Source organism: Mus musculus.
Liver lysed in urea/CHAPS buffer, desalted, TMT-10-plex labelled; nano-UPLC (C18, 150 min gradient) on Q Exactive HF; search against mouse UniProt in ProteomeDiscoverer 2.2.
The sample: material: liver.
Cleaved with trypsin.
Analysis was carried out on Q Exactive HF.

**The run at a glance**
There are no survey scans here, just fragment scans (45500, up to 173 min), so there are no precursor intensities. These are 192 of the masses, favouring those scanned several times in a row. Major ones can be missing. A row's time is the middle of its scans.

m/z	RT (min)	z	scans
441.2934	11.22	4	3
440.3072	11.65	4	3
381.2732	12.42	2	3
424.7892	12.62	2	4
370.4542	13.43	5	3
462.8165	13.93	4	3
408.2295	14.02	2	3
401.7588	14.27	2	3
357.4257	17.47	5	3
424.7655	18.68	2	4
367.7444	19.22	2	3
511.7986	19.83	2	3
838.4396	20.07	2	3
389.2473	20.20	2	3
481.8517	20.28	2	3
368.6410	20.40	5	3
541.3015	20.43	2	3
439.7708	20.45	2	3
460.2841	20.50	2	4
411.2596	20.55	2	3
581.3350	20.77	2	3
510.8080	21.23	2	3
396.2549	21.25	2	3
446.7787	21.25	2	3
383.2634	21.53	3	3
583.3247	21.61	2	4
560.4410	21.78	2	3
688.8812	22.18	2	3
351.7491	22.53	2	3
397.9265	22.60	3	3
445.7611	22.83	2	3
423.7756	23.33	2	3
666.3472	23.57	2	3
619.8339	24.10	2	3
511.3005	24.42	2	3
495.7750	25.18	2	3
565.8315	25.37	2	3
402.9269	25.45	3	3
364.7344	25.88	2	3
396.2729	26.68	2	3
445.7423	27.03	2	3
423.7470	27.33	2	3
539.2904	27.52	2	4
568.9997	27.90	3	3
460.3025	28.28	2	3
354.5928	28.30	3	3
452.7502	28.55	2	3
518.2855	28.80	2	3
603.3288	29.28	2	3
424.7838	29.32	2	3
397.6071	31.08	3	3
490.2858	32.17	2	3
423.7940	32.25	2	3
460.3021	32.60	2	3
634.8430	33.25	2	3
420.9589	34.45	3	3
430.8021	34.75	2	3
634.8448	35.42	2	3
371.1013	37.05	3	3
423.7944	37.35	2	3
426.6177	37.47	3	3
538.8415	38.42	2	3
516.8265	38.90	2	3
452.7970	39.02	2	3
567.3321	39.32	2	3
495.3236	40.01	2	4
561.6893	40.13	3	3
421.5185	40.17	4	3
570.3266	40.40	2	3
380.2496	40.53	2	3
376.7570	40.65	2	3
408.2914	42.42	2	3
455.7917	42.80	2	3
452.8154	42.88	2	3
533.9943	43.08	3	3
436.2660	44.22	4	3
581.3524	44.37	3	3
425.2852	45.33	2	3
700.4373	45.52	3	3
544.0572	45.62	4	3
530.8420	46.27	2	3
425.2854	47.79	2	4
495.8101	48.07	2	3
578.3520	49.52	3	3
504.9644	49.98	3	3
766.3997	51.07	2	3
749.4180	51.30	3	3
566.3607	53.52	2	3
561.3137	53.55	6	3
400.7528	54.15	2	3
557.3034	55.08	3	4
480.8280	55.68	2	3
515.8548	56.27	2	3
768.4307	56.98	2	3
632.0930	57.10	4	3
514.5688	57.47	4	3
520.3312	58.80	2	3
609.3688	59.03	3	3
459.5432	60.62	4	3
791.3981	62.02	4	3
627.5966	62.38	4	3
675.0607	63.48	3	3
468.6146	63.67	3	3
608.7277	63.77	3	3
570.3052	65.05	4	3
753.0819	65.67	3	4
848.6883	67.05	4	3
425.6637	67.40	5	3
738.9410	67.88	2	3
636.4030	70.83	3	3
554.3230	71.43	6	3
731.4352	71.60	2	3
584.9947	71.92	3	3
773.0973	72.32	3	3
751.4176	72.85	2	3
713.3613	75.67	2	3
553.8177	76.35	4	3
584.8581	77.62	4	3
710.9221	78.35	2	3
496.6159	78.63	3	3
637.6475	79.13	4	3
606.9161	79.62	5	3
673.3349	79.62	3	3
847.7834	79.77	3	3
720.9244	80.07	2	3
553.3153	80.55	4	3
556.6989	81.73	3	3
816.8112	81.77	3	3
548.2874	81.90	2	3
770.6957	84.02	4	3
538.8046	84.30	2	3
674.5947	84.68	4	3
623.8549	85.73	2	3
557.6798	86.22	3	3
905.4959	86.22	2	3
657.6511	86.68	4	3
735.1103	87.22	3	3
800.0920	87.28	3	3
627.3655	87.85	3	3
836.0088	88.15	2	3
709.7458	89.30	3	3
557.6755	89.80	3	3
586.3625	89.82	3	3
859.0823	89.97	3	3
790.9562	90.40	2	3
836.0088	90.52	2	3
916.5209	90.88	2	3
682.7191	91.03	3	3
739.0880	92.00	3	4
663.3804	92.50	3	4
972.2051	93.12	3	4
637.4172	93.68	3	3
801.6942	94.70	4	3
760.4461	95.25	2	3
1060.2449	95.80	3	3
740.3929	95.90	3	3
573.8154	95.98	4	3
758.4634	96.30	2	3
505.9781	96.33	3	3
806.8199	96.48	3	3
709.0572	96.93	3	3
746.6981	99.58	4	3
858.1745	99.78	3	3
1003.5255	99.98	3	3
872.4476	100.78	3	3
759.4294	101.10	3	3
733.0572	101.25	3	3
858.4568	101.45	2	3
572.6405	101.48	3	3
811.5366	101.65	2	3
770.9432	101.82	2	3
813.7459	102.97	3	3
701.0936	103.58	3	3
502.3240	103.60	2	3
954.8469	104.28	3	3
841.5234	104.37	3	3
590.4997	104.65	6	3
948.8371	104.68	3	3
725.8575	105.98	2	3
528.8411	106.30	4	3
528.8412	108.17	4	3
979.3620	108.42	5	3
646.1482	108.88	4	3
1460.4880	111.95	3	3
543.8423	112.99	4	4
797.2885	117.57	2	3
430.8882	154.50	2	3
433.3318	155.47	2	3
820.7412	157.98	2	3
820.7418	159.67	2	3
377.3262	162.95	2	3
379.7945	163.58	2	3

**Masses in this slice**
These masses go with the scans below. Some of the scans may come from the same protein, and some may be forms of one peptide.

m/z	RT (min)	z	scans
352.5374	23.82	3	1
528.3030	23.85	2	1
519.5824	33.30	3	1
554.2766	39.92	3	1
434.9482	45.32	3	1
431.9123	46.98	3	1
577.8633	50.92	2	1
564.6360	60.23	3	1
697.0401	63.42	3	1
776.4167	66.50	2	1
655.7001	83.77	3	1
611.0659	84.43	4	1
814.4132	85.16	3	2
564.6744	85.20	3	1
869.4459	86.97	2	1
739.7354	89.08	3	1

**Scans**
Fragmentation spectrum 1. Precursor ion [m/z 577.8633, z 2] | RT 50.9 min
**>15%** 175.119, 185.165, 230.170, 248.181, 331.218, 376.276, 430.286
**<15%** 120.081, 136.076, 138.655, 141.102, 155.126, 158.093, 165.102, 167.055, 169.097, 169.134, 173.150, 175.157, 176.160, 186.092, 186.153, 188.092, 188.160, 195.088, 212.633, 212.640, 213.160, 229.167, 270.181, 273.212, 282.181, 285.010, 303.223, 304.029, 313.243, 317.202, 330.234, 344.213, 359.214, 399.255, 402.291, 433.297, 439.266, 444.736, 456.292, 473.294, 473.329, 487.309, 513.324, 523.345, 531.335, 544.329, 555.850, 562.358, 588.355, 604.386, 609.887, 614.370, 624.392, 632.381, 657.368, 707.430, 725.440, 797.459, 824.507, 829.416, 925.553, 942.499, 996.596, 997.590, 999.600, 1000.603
Possible peptides: {"[TMT6plex]-SLPSPLRR": "60%", "other": "40%"}
Matched peaks: 230.17 intact tag | 331.22 y2 | 430.29 b2 | 175.12 y1 | 725.44 y6 | 523.35 y4-H2O | 824.51 b6 | 402.29 a2 | 158.09 y1-NH3 | 317.20 b1 | 614.37 b4 | 707.43 y6-H2O

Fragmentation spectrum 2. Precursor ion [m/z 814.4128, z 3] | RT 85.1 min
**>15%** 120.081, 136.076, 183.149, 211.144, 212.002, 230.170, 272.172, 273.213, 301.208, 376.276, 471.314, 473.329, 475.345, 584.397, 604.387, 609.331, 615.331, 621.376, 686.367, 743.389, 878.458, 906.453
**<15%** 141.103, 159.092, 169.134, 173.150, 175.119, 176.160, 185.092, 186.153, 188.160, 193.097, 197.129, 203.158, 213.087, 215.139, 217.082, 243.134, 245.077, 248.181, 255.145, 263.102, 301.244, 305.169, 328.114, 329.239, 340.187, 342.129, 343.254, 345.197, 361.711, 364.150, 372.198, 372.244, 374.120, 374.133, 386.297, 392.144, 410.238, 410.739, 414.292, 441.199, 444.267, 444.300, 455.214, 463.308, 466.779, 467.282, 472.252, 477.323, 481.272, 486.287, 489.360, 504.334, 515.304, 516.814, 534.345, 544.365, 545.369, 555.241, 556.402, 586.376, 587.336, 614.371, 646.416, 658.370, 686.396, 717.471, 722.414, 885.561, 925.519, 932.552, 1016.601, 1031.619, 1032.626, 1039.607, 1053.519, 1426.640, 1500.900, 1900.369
Possible peptides: {"[TMT6plex]-AANEAGYFNEEMAPIEVK[TMT6plex]": "90%"}
Matched peaks: 230.17 intact tag | 376.28 y1 | 743.39 b6 | 120.08 immonium F | 604.39 y3 | 906.45 b7 | 136.08 immonium Y | 615.33 b4 | 475.35 y2 | 183.15 internal PI-CO | 301.21 b1 | 686.37 b5 | 211.14 internal PI | 878.46 a7 | 273.21 a1 | 486.29 b3 | 717.47 y4 | 1053.52 b8 | 340.19 internal PIE | 587.34 a4 | 215.14 internal IE-CO | 1016.60 y7 | 885.56 y6 | 243.13 internal IE | 372.24 b2 | 586.38 y3-H2O | 658.37 a5

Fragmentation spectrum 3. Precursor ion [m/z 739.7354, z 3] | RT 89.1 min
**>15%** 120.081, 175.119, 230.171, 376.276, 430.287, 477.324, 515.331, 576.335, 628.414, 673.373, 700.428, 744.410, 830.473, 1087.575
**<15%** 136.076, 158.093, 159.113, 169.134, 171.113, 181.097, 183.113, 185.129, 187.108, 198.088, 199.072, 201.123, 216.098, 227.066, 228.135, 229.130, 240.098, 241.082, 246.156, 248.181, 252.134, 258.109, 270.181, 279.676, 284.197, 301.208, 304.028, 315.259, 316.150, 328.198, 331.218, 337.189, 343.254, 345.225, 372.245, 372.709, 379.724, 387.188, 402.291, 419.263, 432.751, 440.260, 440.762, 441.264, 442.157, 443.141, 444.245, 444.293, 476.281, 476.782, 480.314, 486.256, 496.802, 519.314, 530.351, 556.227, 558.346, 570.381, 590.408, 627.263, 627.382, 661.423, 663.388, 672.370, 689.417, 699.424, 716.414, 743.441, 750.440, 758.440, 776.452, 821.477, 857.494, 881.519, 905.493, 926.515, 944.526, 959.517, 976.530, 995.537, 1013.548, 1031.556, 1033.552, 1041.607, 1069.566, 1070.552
Possible peptides: {"[TMT6plex]-TVQDALSSVQESDIAVVAR": "99%"}
Matched peaks: 673.37 b4 | 744.41 b5 | 230.17 intact tag | 628.41 y6 | 175.12 y1 | 430.29 b2 | 830.47 y8 | 1087.58 y10 | 515.33 y5 | 331.22 b1 | 959.52 y9 | 558.35 b3 | 444.29 y4 | 1013.55 b8-H2O | 857.49 b6 | 345.23 y3 | 1070.55 y10-NH3 | 246.16 y2 | 159.11 internal SV-CO | 229.13 y2-NH3 | 171.11 internal AV | 258.11 internal QE | 387.19 internal DALS | 926.52 b7-H2O | 158.09 y1-NH3 | 944.53 b7 | 743.44 y7 | 201.12 internal LS | 328.20 y3-NH3 | 284.20 internal IAV | 228.14 internal VQ | 185.13 internal AL | 183.11 internal LS-H2O | 270.18 internal AVV | 1031.56 b8 | 530.35 a3 | 316.15 internal SDI | 240.10 internal QE-H2O | 716.41 a5 | 1069.57 y10-H2O | 187.11 internal SV | 402.29 a2
Probably co-isolated: [TMT6plex]-AAFGLSEAGFNTAC[Carbamidomethyl]LTK[TMT6plex] (3+, m/z 739.40): 372.25 b2 | 376.28 y1 | 477.32 y2 | 519.31 b3 | 576.34 b4 | 590.41 y3 | 689.42 b5 | 750.44 y4 | 776.45 b6 | 821.48 y5 | 905.49 b7 | 976.53 b8 | 1033.55 b9

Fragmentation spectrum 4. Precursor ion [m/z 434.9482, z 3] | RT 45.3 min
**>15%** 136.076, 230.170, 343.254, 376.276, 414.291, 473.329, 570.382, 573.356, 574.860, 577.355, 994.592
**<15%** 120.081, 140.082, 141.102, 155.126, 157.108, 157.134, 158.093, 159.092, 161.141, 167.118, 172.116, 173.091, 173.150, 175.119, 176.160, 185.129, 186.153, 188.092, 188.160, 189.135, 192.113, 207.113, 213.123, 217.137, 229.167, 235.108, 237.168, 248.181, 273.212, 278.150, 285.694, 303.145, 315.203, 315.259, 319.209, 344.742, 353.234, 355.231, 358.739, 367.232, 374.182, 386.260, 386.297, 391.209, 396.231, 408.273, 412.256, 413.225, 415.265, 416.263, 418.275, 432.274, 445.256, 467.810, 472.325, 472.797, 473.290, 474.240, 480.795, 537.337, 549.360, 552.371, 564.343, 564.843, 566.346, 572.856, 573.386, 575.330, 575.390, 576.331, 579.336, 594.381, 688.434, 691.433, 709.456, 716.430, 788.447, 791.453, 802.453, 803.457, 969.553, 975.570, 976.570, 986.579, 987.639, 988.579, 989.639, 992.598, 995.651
Possible peptides: {"[TMT6plex]-LAYRPPK[TMT6plex]": "99%"}
Matched peaks: 230.17 intact tag | 473.33 y2 | 376.28 y1 | 414.29 b2 | 136.08 immonium Y | 343.25 b1 | 570.38 y3 | 577.36 b3 | 315.26 a1 | 716.43 b4-NH3 | 367.23 b4^2 | 285.69 y3^2 | 386.30 a2 | 549.36 a3 | 207.11 internal AY-CO | 237.17 y2^2 | 391.21 internal AYR | 480.80 y6^2 | 709.46 y4-NH3 | 235.11 internal AY | 552.37 y3-H2O | 355.23 y4-NH3^2

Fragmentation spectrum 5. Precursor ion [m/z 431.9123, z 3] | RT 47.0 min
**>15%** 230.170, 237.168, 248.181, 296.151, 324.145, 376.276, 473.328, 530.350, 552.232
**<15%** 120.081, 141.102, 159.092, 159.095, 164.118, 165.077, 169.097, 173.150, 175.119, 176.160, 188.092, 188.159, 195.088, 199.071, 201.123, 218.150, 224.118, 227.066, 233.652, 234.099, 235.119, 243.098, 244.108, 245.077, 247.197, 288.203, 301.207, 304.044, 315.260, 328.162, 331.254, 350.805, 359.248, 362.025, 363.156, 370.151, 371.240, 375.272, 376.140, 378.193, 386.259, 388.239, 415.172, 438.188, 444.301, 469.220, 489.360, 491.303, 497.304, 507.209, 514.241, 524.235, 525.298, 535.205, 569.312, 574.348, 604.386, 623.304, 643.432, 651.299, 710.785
Possible peptides: {"HWGGNVLGPK[TMT6plex]": "99%"}
Matched peaks: 376.28 y1 | 230.17 intact tag | 530.35 y3 | 552.23 b5 | 473.33 y2 | 324.15 b2 | 296.15 a2 | 237.17 y2^2 | 651.30 b6 | 623.30 a6 | 159.09 immonium W | 438.19 b4 | 415.17 internal WGGN | 524.24 a5 | 363.16 b3-H2O | 244.11 internal WG | 535.21 b5-NH3 | 643.43 y4 | 359.25 y1-NH3 | 328.16 internal GGNV

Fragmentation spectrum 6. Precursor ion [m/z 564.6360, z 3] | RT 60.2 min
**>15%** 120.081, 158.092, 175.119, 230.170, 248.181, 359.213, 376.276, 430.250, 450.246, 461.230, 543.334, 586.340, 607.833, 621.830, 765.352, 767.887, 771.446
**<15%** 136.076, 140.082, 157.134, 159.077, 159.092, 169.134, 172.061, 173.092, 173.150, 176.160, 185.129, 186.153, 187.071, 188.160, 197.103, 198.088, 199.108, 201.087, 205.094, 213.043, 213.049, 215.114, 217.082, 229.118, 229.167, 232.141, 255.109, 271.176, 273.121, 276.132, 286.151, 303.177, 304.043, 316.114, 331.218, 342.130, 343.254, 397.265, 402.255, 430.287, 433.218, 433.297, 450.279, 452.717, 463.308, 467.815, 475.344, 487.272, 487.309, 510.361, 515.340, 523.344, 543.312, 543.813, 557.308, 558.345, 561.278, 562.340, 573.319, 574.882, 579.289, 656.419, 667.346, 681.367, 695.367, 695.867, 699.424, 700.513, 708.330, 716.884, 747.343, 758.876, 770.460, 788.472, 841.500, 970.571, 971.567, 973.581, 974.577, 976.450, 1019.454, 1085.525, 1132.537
Possible peptides: {"[TMT6plex]-EALIDRGEEFAGR": "99%"}
Matched peaks: 230.17 intact tag | 175.12 y1 | 543.33 b3 | 430.25 b2 | 120.08 immonium F | 158.09 y1-NH3 | 461.23 y8^2 | 765.35 y7 | 621.83 b9^2 | 450.25 y4 | 359.21 b1 | 771.45 b5 | 656.42 b4 | 215.11 y2-NH3 | 579.29 y5 | 331.22 a1 | 557.31 b8^2 | 1019.45 y9-NH3 | 515.34 a3 | 667.35 y12^2 | 157.13 internal AL-CO | 452.72 y8-NH3^2 | 303.18 y3 | 232.14 y2 | 286.15 y3-NH3 | 187.07 internal GE | 402.26 a2 | 708.33 y6 | 185.13 internal AL | 695.87 b10^2 13C | 1132.54 y10-NH3 | 316.11 internal GEE | 561.28 y5-H2O | 229.12 internal ID | 276.13 internal FAG | 695.37 b10^2 | 747.34 y7-H2O | 433.22 y4-NH3 | 159.08 internal GE-CO
Probably co-isolated: [TMT6plex]-EQVIAALR (2+, m/z 564.85): 487.27 b2 | 586.34 b3 | 699.42 b4 | 770.46 b5 | 841.50 b6

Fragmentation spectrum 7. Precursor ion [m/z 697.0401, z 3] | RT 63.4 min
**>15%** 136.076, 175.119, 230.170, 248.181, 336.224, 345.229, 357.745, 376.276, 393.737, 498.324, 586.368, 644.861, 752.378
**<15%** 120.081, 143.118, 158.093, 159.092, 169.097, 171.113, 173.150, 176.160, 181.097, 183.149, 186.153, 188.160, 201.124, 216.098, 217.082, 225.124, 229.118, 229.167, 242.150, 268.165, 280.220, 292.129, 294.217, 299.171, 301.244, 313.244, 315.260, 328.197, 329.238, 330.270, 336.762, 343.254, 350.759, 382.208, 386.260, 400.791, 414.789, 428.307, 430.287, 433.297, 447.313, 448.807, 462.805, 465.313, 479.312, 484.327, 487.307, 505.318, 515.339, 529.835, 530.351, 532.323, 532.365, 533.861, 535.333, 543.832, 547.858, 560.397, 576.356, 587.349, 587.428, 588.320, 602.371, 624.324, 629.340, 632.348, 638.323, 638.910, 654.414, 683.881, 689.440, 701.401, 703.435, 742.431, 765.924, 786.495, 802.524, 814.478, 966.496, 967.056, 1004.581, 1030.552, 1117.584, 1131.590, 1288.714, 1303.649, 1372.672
Possible peptides: {"[TMT6plex]-VVSRN[Deamidated]GESSELDLQGIR": "99%"}
Matched peaks: 230.17 intact tag | 393.74 b5^2 | 586.37 y5 | 175.12 y1 | 752.38 b12^2 | 336.22 b4^2 | 428.31 b2 | 1303.65 y12 | 329.24 b1 | 158.09 y1-NH3 | 701.40 y6 | 301.24 a1 | 814.48 y7 | 638.32 b10^2 | 515.34 b3 | 328.20 y3-NH3 | 1117.58 y10 | 654.41 b4-NH3 | 299.17 internal LQG | 1030.55 y9

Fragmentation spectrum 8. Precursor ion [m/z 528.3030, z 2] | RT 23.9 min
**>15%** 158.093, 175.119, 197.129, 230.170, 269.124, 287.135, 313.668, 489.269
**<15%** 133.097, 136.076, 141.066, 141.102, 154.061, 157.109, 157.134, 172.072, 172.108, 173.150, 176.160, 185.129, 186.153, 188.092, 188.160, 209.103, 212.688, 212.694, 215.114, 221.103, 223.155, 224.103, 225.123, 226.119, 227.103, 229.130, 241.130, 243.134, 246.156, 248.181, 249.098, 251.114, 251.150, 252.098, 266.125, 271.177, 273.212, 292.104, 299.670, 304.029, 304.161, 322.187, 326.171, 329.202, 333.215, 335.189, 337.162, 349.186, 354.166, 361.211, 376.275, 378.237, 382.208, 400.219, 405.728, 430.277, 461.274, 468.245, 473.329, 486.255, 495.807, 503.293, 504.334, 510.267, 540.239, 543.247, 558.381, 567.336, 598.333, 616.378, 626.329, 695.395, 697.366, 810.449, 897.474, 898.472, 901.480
Possible peptides: {"[TMT6plex]-MQHAIAR": "99%"}
Matched peaks: 175.12 y1 | 158.09 y1-NH3 | 230.17 intact tag | 489.27 b2 | 626.33 b3 | 349.19 b4^2 | 361.21 b1 | 697.37 b4 | 157.11 y1-H2O | 598.33 a3 | 337.16 internal QHA | 695.40 y6 | 461.27 a2 | 333.22 a1 | 567.34 y5 | 430.28 y4 | 229.13 y2-NH3 | 246.16 y2 | 810.45 b5 | 322.19 internal HAI | 405.73 b5^2

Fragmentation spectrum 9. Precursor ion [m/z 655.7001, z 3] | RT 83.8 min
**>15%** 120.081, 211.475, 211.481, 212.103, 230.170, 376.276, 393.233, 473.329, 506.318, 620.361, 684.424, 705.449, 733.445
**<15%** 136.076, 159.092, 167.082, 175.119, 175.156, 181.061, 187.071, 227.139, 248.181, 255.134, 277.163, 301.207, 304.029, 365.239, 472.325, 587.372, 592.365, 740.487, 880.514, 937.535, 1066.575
Possible peptides: {"[TMT6plex]-YLNIFGESQPNPK[TMT6plex]": "99%"}
Matched peaks: 473.33 y2 | 230.17 intact tag | 620.36 b3 | 120.08 immonium F | 733.45 b4 | 376.28 y1 | 684.42 y4 | 393.23 b1 | 212.10 internal PN | 705.45 a4 | 506.32 b2 | 587.37 y3 | 187.07 internal GE | 880.51 b5 | 1066.58 b7 | 937.54 b6 | 136.08 immonium Y | 365.24 a1 | 592.37 a3

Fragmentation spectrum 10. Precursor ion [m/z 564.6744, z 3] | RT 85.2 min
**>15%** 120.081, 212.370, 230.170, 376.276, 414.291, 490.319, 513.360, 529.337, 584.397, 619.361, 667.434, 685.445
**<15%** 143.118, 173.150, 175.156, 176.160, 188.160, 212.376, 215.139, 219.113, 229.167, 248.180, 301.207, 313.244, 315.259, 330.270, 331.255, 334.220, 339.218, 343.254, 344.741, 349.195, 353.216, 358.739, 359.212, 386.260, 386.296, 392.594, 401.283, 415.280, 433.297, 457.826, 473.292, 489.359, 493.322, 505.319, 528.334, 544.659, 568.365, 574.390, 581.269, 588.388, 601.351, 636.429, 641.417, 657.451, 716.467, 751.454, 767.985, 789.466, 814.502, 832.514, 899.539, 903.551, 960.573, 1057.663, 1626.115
Possible peptides: {"[TMT6plex]-LAVATFAGIENK[TMT6plex]": "99%"}
Matched peaks: 230.17 intact tag | 120.08 immonium F | 376.28 y1 | 490.32 y2 | 414.29 b2 | 584.40 b4 | 513.36 b3 | 685.45 b5 | 667.43 b5-H2O | 619.36 y3 | 343.25 b1 | 903.55 b7 | 601.35 y3-H2O | 473.29 y2-NH3 | 960.57 b8 | 315.26 a1 | 814.50 b6-H2O | 789.47 y5 | 832.51 b6 | 386.30 a2 | 219.11 internal FA | 657.45 a5

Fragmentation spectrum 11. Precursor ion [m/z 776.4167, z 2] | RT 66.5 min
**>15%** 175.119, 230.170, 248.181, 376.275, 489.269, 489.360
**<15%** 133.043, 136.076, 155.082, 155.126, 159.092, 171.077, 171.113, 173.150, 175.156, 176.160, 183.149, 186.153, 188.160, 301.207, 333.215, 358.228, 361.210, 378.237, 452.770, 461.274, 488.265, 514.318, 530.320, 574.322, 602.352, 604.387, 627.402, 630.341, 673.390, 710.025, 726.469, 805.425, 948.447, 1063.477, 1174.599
Possible peptides: {"[TMT6plex]-MQLAC[Carbamidomethyl]DDLK[TMT6plex]": "99%"}
Matched peaks: 230.17 intact tag | 376.28 y1 | 489.27 b2 | 489.36 y2 | 361.21 b1 | 333.22 a1 | 602.35 b3 | 1063.48 b7 | 673.39 b4 | 604.39 y3 | 461.27 a2 | 948.45 b6 | 1174.60 y8-NH3 | 133.04 immonium C(cam)

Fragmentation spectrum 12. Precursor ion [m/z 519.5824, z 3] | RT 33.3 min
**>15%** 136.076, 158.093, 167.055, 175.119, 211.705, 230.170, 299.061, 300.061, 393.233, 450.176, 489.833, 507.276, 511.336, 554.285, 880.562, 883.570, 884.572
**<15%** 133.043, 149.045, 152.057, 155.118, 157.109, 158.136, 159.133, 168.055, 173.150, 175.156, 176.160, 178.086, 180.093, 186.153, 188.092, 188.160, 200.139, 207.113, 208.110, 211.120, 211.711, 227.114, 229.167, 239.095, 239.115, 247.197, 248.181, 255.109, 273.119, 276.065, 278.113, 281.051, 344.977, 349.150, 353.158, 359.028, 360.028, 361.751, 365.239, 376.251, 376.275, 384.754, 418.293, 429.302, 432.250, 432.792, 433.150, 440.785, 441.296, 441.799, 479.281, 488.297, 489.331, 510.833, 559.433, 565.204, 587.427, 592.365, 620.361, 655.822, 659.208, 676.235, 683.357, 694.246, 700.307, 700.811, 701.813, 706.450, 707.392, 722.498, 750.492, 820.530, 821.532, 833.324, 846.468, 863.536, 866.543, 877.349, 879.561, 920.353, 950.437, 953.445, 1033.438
Possible peptides: {"[TMT6plex]-YNISREDC[Carbamidomethyl]DR": "99%"}
Matched peaks: 175.12 y1 | 507.28 b2 | 230.17 intact tag | 136.08 immonium Y | 450.18 y3 | 393.23 b1 | 554.29 b7^2 | 158.09 y1-NH3 | 592.37 a3 | 479.28 a2 | 620.36 b3 | 694.25 y5 | 365.24 a1 | 565.20 y4 | 920.35 y7-NH3 | 676.24 y5-H2O | 273.12 y2-NH3 | 276.07 internal DC[Carbamidomethyl] | 133.04 immonium C(cam) | 707.39 b4 | 157.11 y1-H2O | 433.15 y3-NH3 | 1033.44 y8-NH3 | 432.25 b5^2 | 833.32 y6-NH3 | 846.47 b5-NH3

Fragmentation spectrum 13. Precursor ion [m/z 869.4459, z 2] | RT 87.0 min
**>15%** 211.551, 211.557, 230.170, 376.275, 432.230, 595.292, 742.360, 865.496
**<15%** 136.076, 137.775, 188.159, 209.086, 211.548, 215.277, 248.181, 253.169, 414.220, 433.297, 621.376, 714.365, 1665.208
Possible peptides: {"[TMT6plex]-SDYFMPFSTGK[TMT6plex]": "99%"}
Matched peaks: 230.17 intact tag | 432.23 b2 | 742.36 b4 | 376.28 y1 | 865.50 y6 | 595.29 b3 | 621.38 y4 | 714.37 a4 | 136.08 immonium Y | 433.30 y2 | 414.22 b2-H2O

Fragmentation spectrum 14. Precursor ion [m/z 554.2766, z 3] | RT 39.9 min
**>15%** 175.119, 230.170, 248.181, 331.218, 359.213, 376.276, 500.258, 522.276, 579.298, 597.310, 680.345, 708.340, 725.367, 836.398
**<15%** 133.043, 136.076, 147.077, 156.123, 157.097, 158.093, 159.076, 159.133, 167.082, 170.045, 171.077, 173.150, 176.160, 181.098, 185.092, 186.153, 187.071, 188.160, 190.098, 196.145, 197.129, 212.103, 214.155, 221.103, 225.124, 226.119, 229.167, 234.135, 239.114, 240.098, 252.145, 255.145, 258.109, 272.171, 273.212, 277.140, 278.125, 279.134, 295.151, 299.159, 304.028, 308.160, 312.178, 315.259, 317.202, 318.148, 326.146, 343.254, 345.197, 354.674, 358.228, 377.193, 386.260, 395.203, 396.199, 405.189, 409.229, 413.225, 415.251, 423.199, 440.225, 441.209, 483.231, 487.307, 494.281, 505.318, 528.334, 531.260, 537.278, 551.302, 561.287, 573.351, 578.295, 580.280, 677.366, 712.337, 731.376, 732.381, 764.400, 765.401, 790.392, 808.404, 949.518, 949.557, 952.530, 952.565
Possible peptides: {"[TMT6plex]-EYGEQIDPSTHR": "99%"}
Matched peaks: 597.31 y5 | 230.17 intact tag | 579.30 b3 | 708.34 b4 | 359.21 b1 | 175.12 y1 | 522.28 b2 | 680.35 a4 | 500.26 y4 | 836.40 b5 | 331.22 a1 | 808.40 a5 | 580.28 y5-NH3 | 494.28 a2 | 136.08 immonium Y | 413.23 y3 | 187.07 internal GE | 158.09 y1-NH3 | 295.15 y2-NH3 | 239.11 internal TH | 299.16 y5^2 | 312.18 y2 | 712.34 y6 | 240.10 internal EQ-H2O | 423.20 internal PSTH | 551.30 a3 | 396.20 y3-NH3 | 157.10 internal PS-CO | 561.29 b3-H2O | 159.08 internal GE-CO | 185.09 internal PS | 167.08 internal PS-H2O | 326.15 internal STH | 483.23 y4-NH3 | 221.10 internal TH-H2O | 258.11 internal EQ

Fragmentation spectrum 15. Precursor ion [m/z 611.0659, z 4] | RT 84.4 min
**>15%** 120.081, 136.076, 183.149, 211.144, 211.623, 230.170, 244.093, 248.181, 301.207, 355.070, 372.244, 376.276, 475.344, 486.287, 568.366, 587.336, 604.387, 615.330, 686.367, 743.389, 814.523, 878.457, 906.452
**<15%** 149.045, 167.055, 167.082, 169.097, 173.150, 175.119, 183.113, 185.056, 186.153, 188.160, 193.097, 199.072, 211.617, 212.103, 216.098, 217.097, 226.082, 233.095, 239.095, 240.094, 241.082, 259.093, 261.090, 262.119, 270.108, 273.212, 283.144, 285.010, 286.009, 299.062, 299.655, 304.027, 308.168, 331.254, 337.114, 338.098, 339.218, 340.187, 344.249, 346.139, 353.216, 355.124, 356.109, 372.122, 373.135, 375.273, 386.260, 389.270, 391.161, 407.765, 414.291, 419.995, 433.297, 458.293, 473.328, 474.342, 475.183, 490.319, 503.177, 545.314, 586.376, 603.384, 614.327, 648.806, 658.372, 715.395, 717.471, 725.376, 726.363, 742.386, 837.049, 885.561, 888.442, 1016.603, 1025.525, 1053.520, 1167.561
The same neutral mass as scan 2, in a different charge state. The peaks in common include that scan's b7, b8, y1, y2, y3, y4, y6 and y7.
Possible peptides: {"[TMT6plex]-AANEAGYFNEEMAPIEVK[TMT6plex]": "99%"}
Matched peaks: 376.28 y1 | 743.39 b6 | 136.08 immonium Y | 615.33 b4 | 230.17 intact tag | 604.39 y3 | 120.08 immonium F | 475.34 y2 | 183.15 internal PI-CO | 486.29 b3 | 906.45 b7 | 814.52 y5 | 686.37 b5 | 372.24 b2 | 301.21 b1 | 587.34 a4 | 244.09 internal NE | 211.14 internal PI | 878.46 a7 | 717.47 y4 | 340.19 internal PIE | 262.12 internal FN | 373.14 internal NEE | 586.38 y3-H2O | 226.08 internal NE-H2O | 1053.52 b8 | 273.21 a1 | 885.56 y6 | 458.29 a3 | 259.09 internal EE | 658.37 a5 | 355.12 internal NEE-H2O | 407.77 y5^2 | 241.08 internal EE-H2O | 216.10 internal NE-CO | 725.38 b6-H2O | 391.16 internal FNE | 233.10 internal EM-CO | 726.36 b6-NH3 | 344.25 a2 | 715.40 a6 | 169.10 internal AP | 261.09 internal EM | 888.44 b7-H2O | 1025.53 a8 | 1167.56 b9 | 1016.60 y7

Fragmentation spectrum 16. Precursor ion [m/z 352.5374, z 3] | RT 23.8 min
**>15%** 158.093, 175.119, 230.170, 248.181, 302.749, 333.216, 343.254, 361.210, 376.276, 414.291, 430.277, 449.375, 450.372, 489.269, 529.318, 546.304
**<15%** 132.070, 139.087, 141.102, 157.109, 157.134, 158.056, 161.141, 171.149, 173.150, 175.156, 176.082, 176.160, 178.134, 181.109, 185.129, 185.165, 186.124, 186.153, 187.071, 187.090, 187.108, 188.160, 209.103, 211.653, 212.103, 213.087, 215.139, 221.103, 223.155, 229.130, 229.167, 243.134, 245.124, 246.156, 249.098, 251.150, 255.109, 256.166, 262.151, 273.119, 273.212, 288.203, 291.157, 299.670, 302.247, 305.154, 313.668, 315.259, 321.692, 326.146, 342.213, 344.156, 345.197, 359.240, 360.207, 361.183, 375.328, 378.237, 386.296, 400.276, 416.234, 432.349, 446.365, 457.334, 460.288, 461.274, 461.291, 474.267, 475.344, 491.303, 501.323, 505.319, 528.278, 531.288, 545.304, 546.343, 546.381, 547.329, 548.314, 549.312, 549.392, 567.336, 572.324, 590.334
Same neutral mass as scan 8, in a different charge state and at about the same time. Recurring here: that scan's b1, b2, y1, y2, y4 and y5.
Possible peptides: {"[TMT6plex]-MQHAIAR": "98%"}
Matched peaks: 175.12 y1 | 230.17 intact tag | 361.21 b1 | 489.27 b2 | 158.09 y1-NH3 | 430.28 y4 | 333.22 a1 | 229.13 y2-NH3 | 359.24 y3 | 461.27 a2 | 246.16 y2 | 313.67 b3^2 | 157.11 y1-H2O | 567.34 y5 | 305.15 b3-NH3^2 | 342.21 y3-NH3 | 256.17 internal AIA

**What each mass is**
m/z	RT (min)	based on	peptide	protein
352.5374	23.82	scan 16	[TMT6plex]-MQHAIAR	Pklr
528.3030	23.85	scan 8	[TMT6plex]-MQHAIAR	Pklr
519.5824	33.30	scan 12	[TMT6plex]-YNISREDC[Carbamidomethyl]DR	Acaa2
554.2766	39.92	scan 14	[TMT6plex]-EYGEQIDPSTHR	Cnpy2
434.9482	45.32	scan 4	[TMT6plex]-LAYRPPK[TMT6plex]	Cyc1
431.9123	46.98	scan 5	HWGGNVLGPK[TMT6plex]	Rpl7a
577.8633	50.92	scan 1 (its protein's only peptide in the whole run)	[TMT6plex]-SLPSPLRR (uncertain)	Ppp4r3a (or a close relative), if the peptide is right (rests on one peptide)
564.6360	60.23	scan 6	[TMT6plex]-EALIDRGEEFAGR	Cyp2c29
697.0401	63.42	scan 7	[TMT6plex]-VVSRN[Deamidated]GESSELDLQGIR	Cnpy2
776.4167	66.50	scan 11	[TMT6plex]-MQLAC[Carbamidomethyl]DDLK[TMT6plex]	Ttc39c
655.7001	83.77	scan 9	[TMT6plex]-YLNIFGESQPNPK[TMT6plex]	Slc25a13
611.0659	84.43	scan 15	[TMT6plex]-AANEAGYFNEEMAPIEVK[TMT6plex]	Acaa2
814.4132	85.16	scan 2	[TMT6plex]-AANEAGYFNEEMAPIEVK[TMT6plex]	Acaa2
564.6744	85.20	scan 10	[TMT6plex]-LAVATFAGIENK[TMT6plex]	Slc25a13
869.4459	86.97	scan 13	[TMT6plex]-SDYFMPFSTGK[TMT6plex]	Cyp2c29 (or a close relative)
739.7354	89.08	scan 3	[TMT6plex]-TVQDALSSVQESDIAVVAR	Apoc3

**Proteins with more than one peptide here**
- Scans 2, 12 and 15: 2 peptides of 3-ketoacyl-CoA thiolase, mitochondrial (Acaa2, Q8BWT1). These scans cover residues 172-181 and 192-209 of its 397 residues.
- Scans 6 and 13: 2 peptides of Cytochrome P450 2C29 (Cyp2c29, Q64458). These scans cover residues 85-97 and 422-432 of its 490 residues. 1 of the peptides could also come from a close relative.
- Scans 7 and 14: 2 peptides of Protein canopy homolog 2 (Cnpy2, Q9QXT0). These scans cover residues 91-102 and 108-124 of its 182 residues.
- Scans 9 and 10: 2 peptides of Electrogenic aspartate/glutamate antiporter SLC25A13, mitochondrial (Slc25a13, Q9QXX4). These scans cover residues 44-56 and 643-654 of its 676 residues.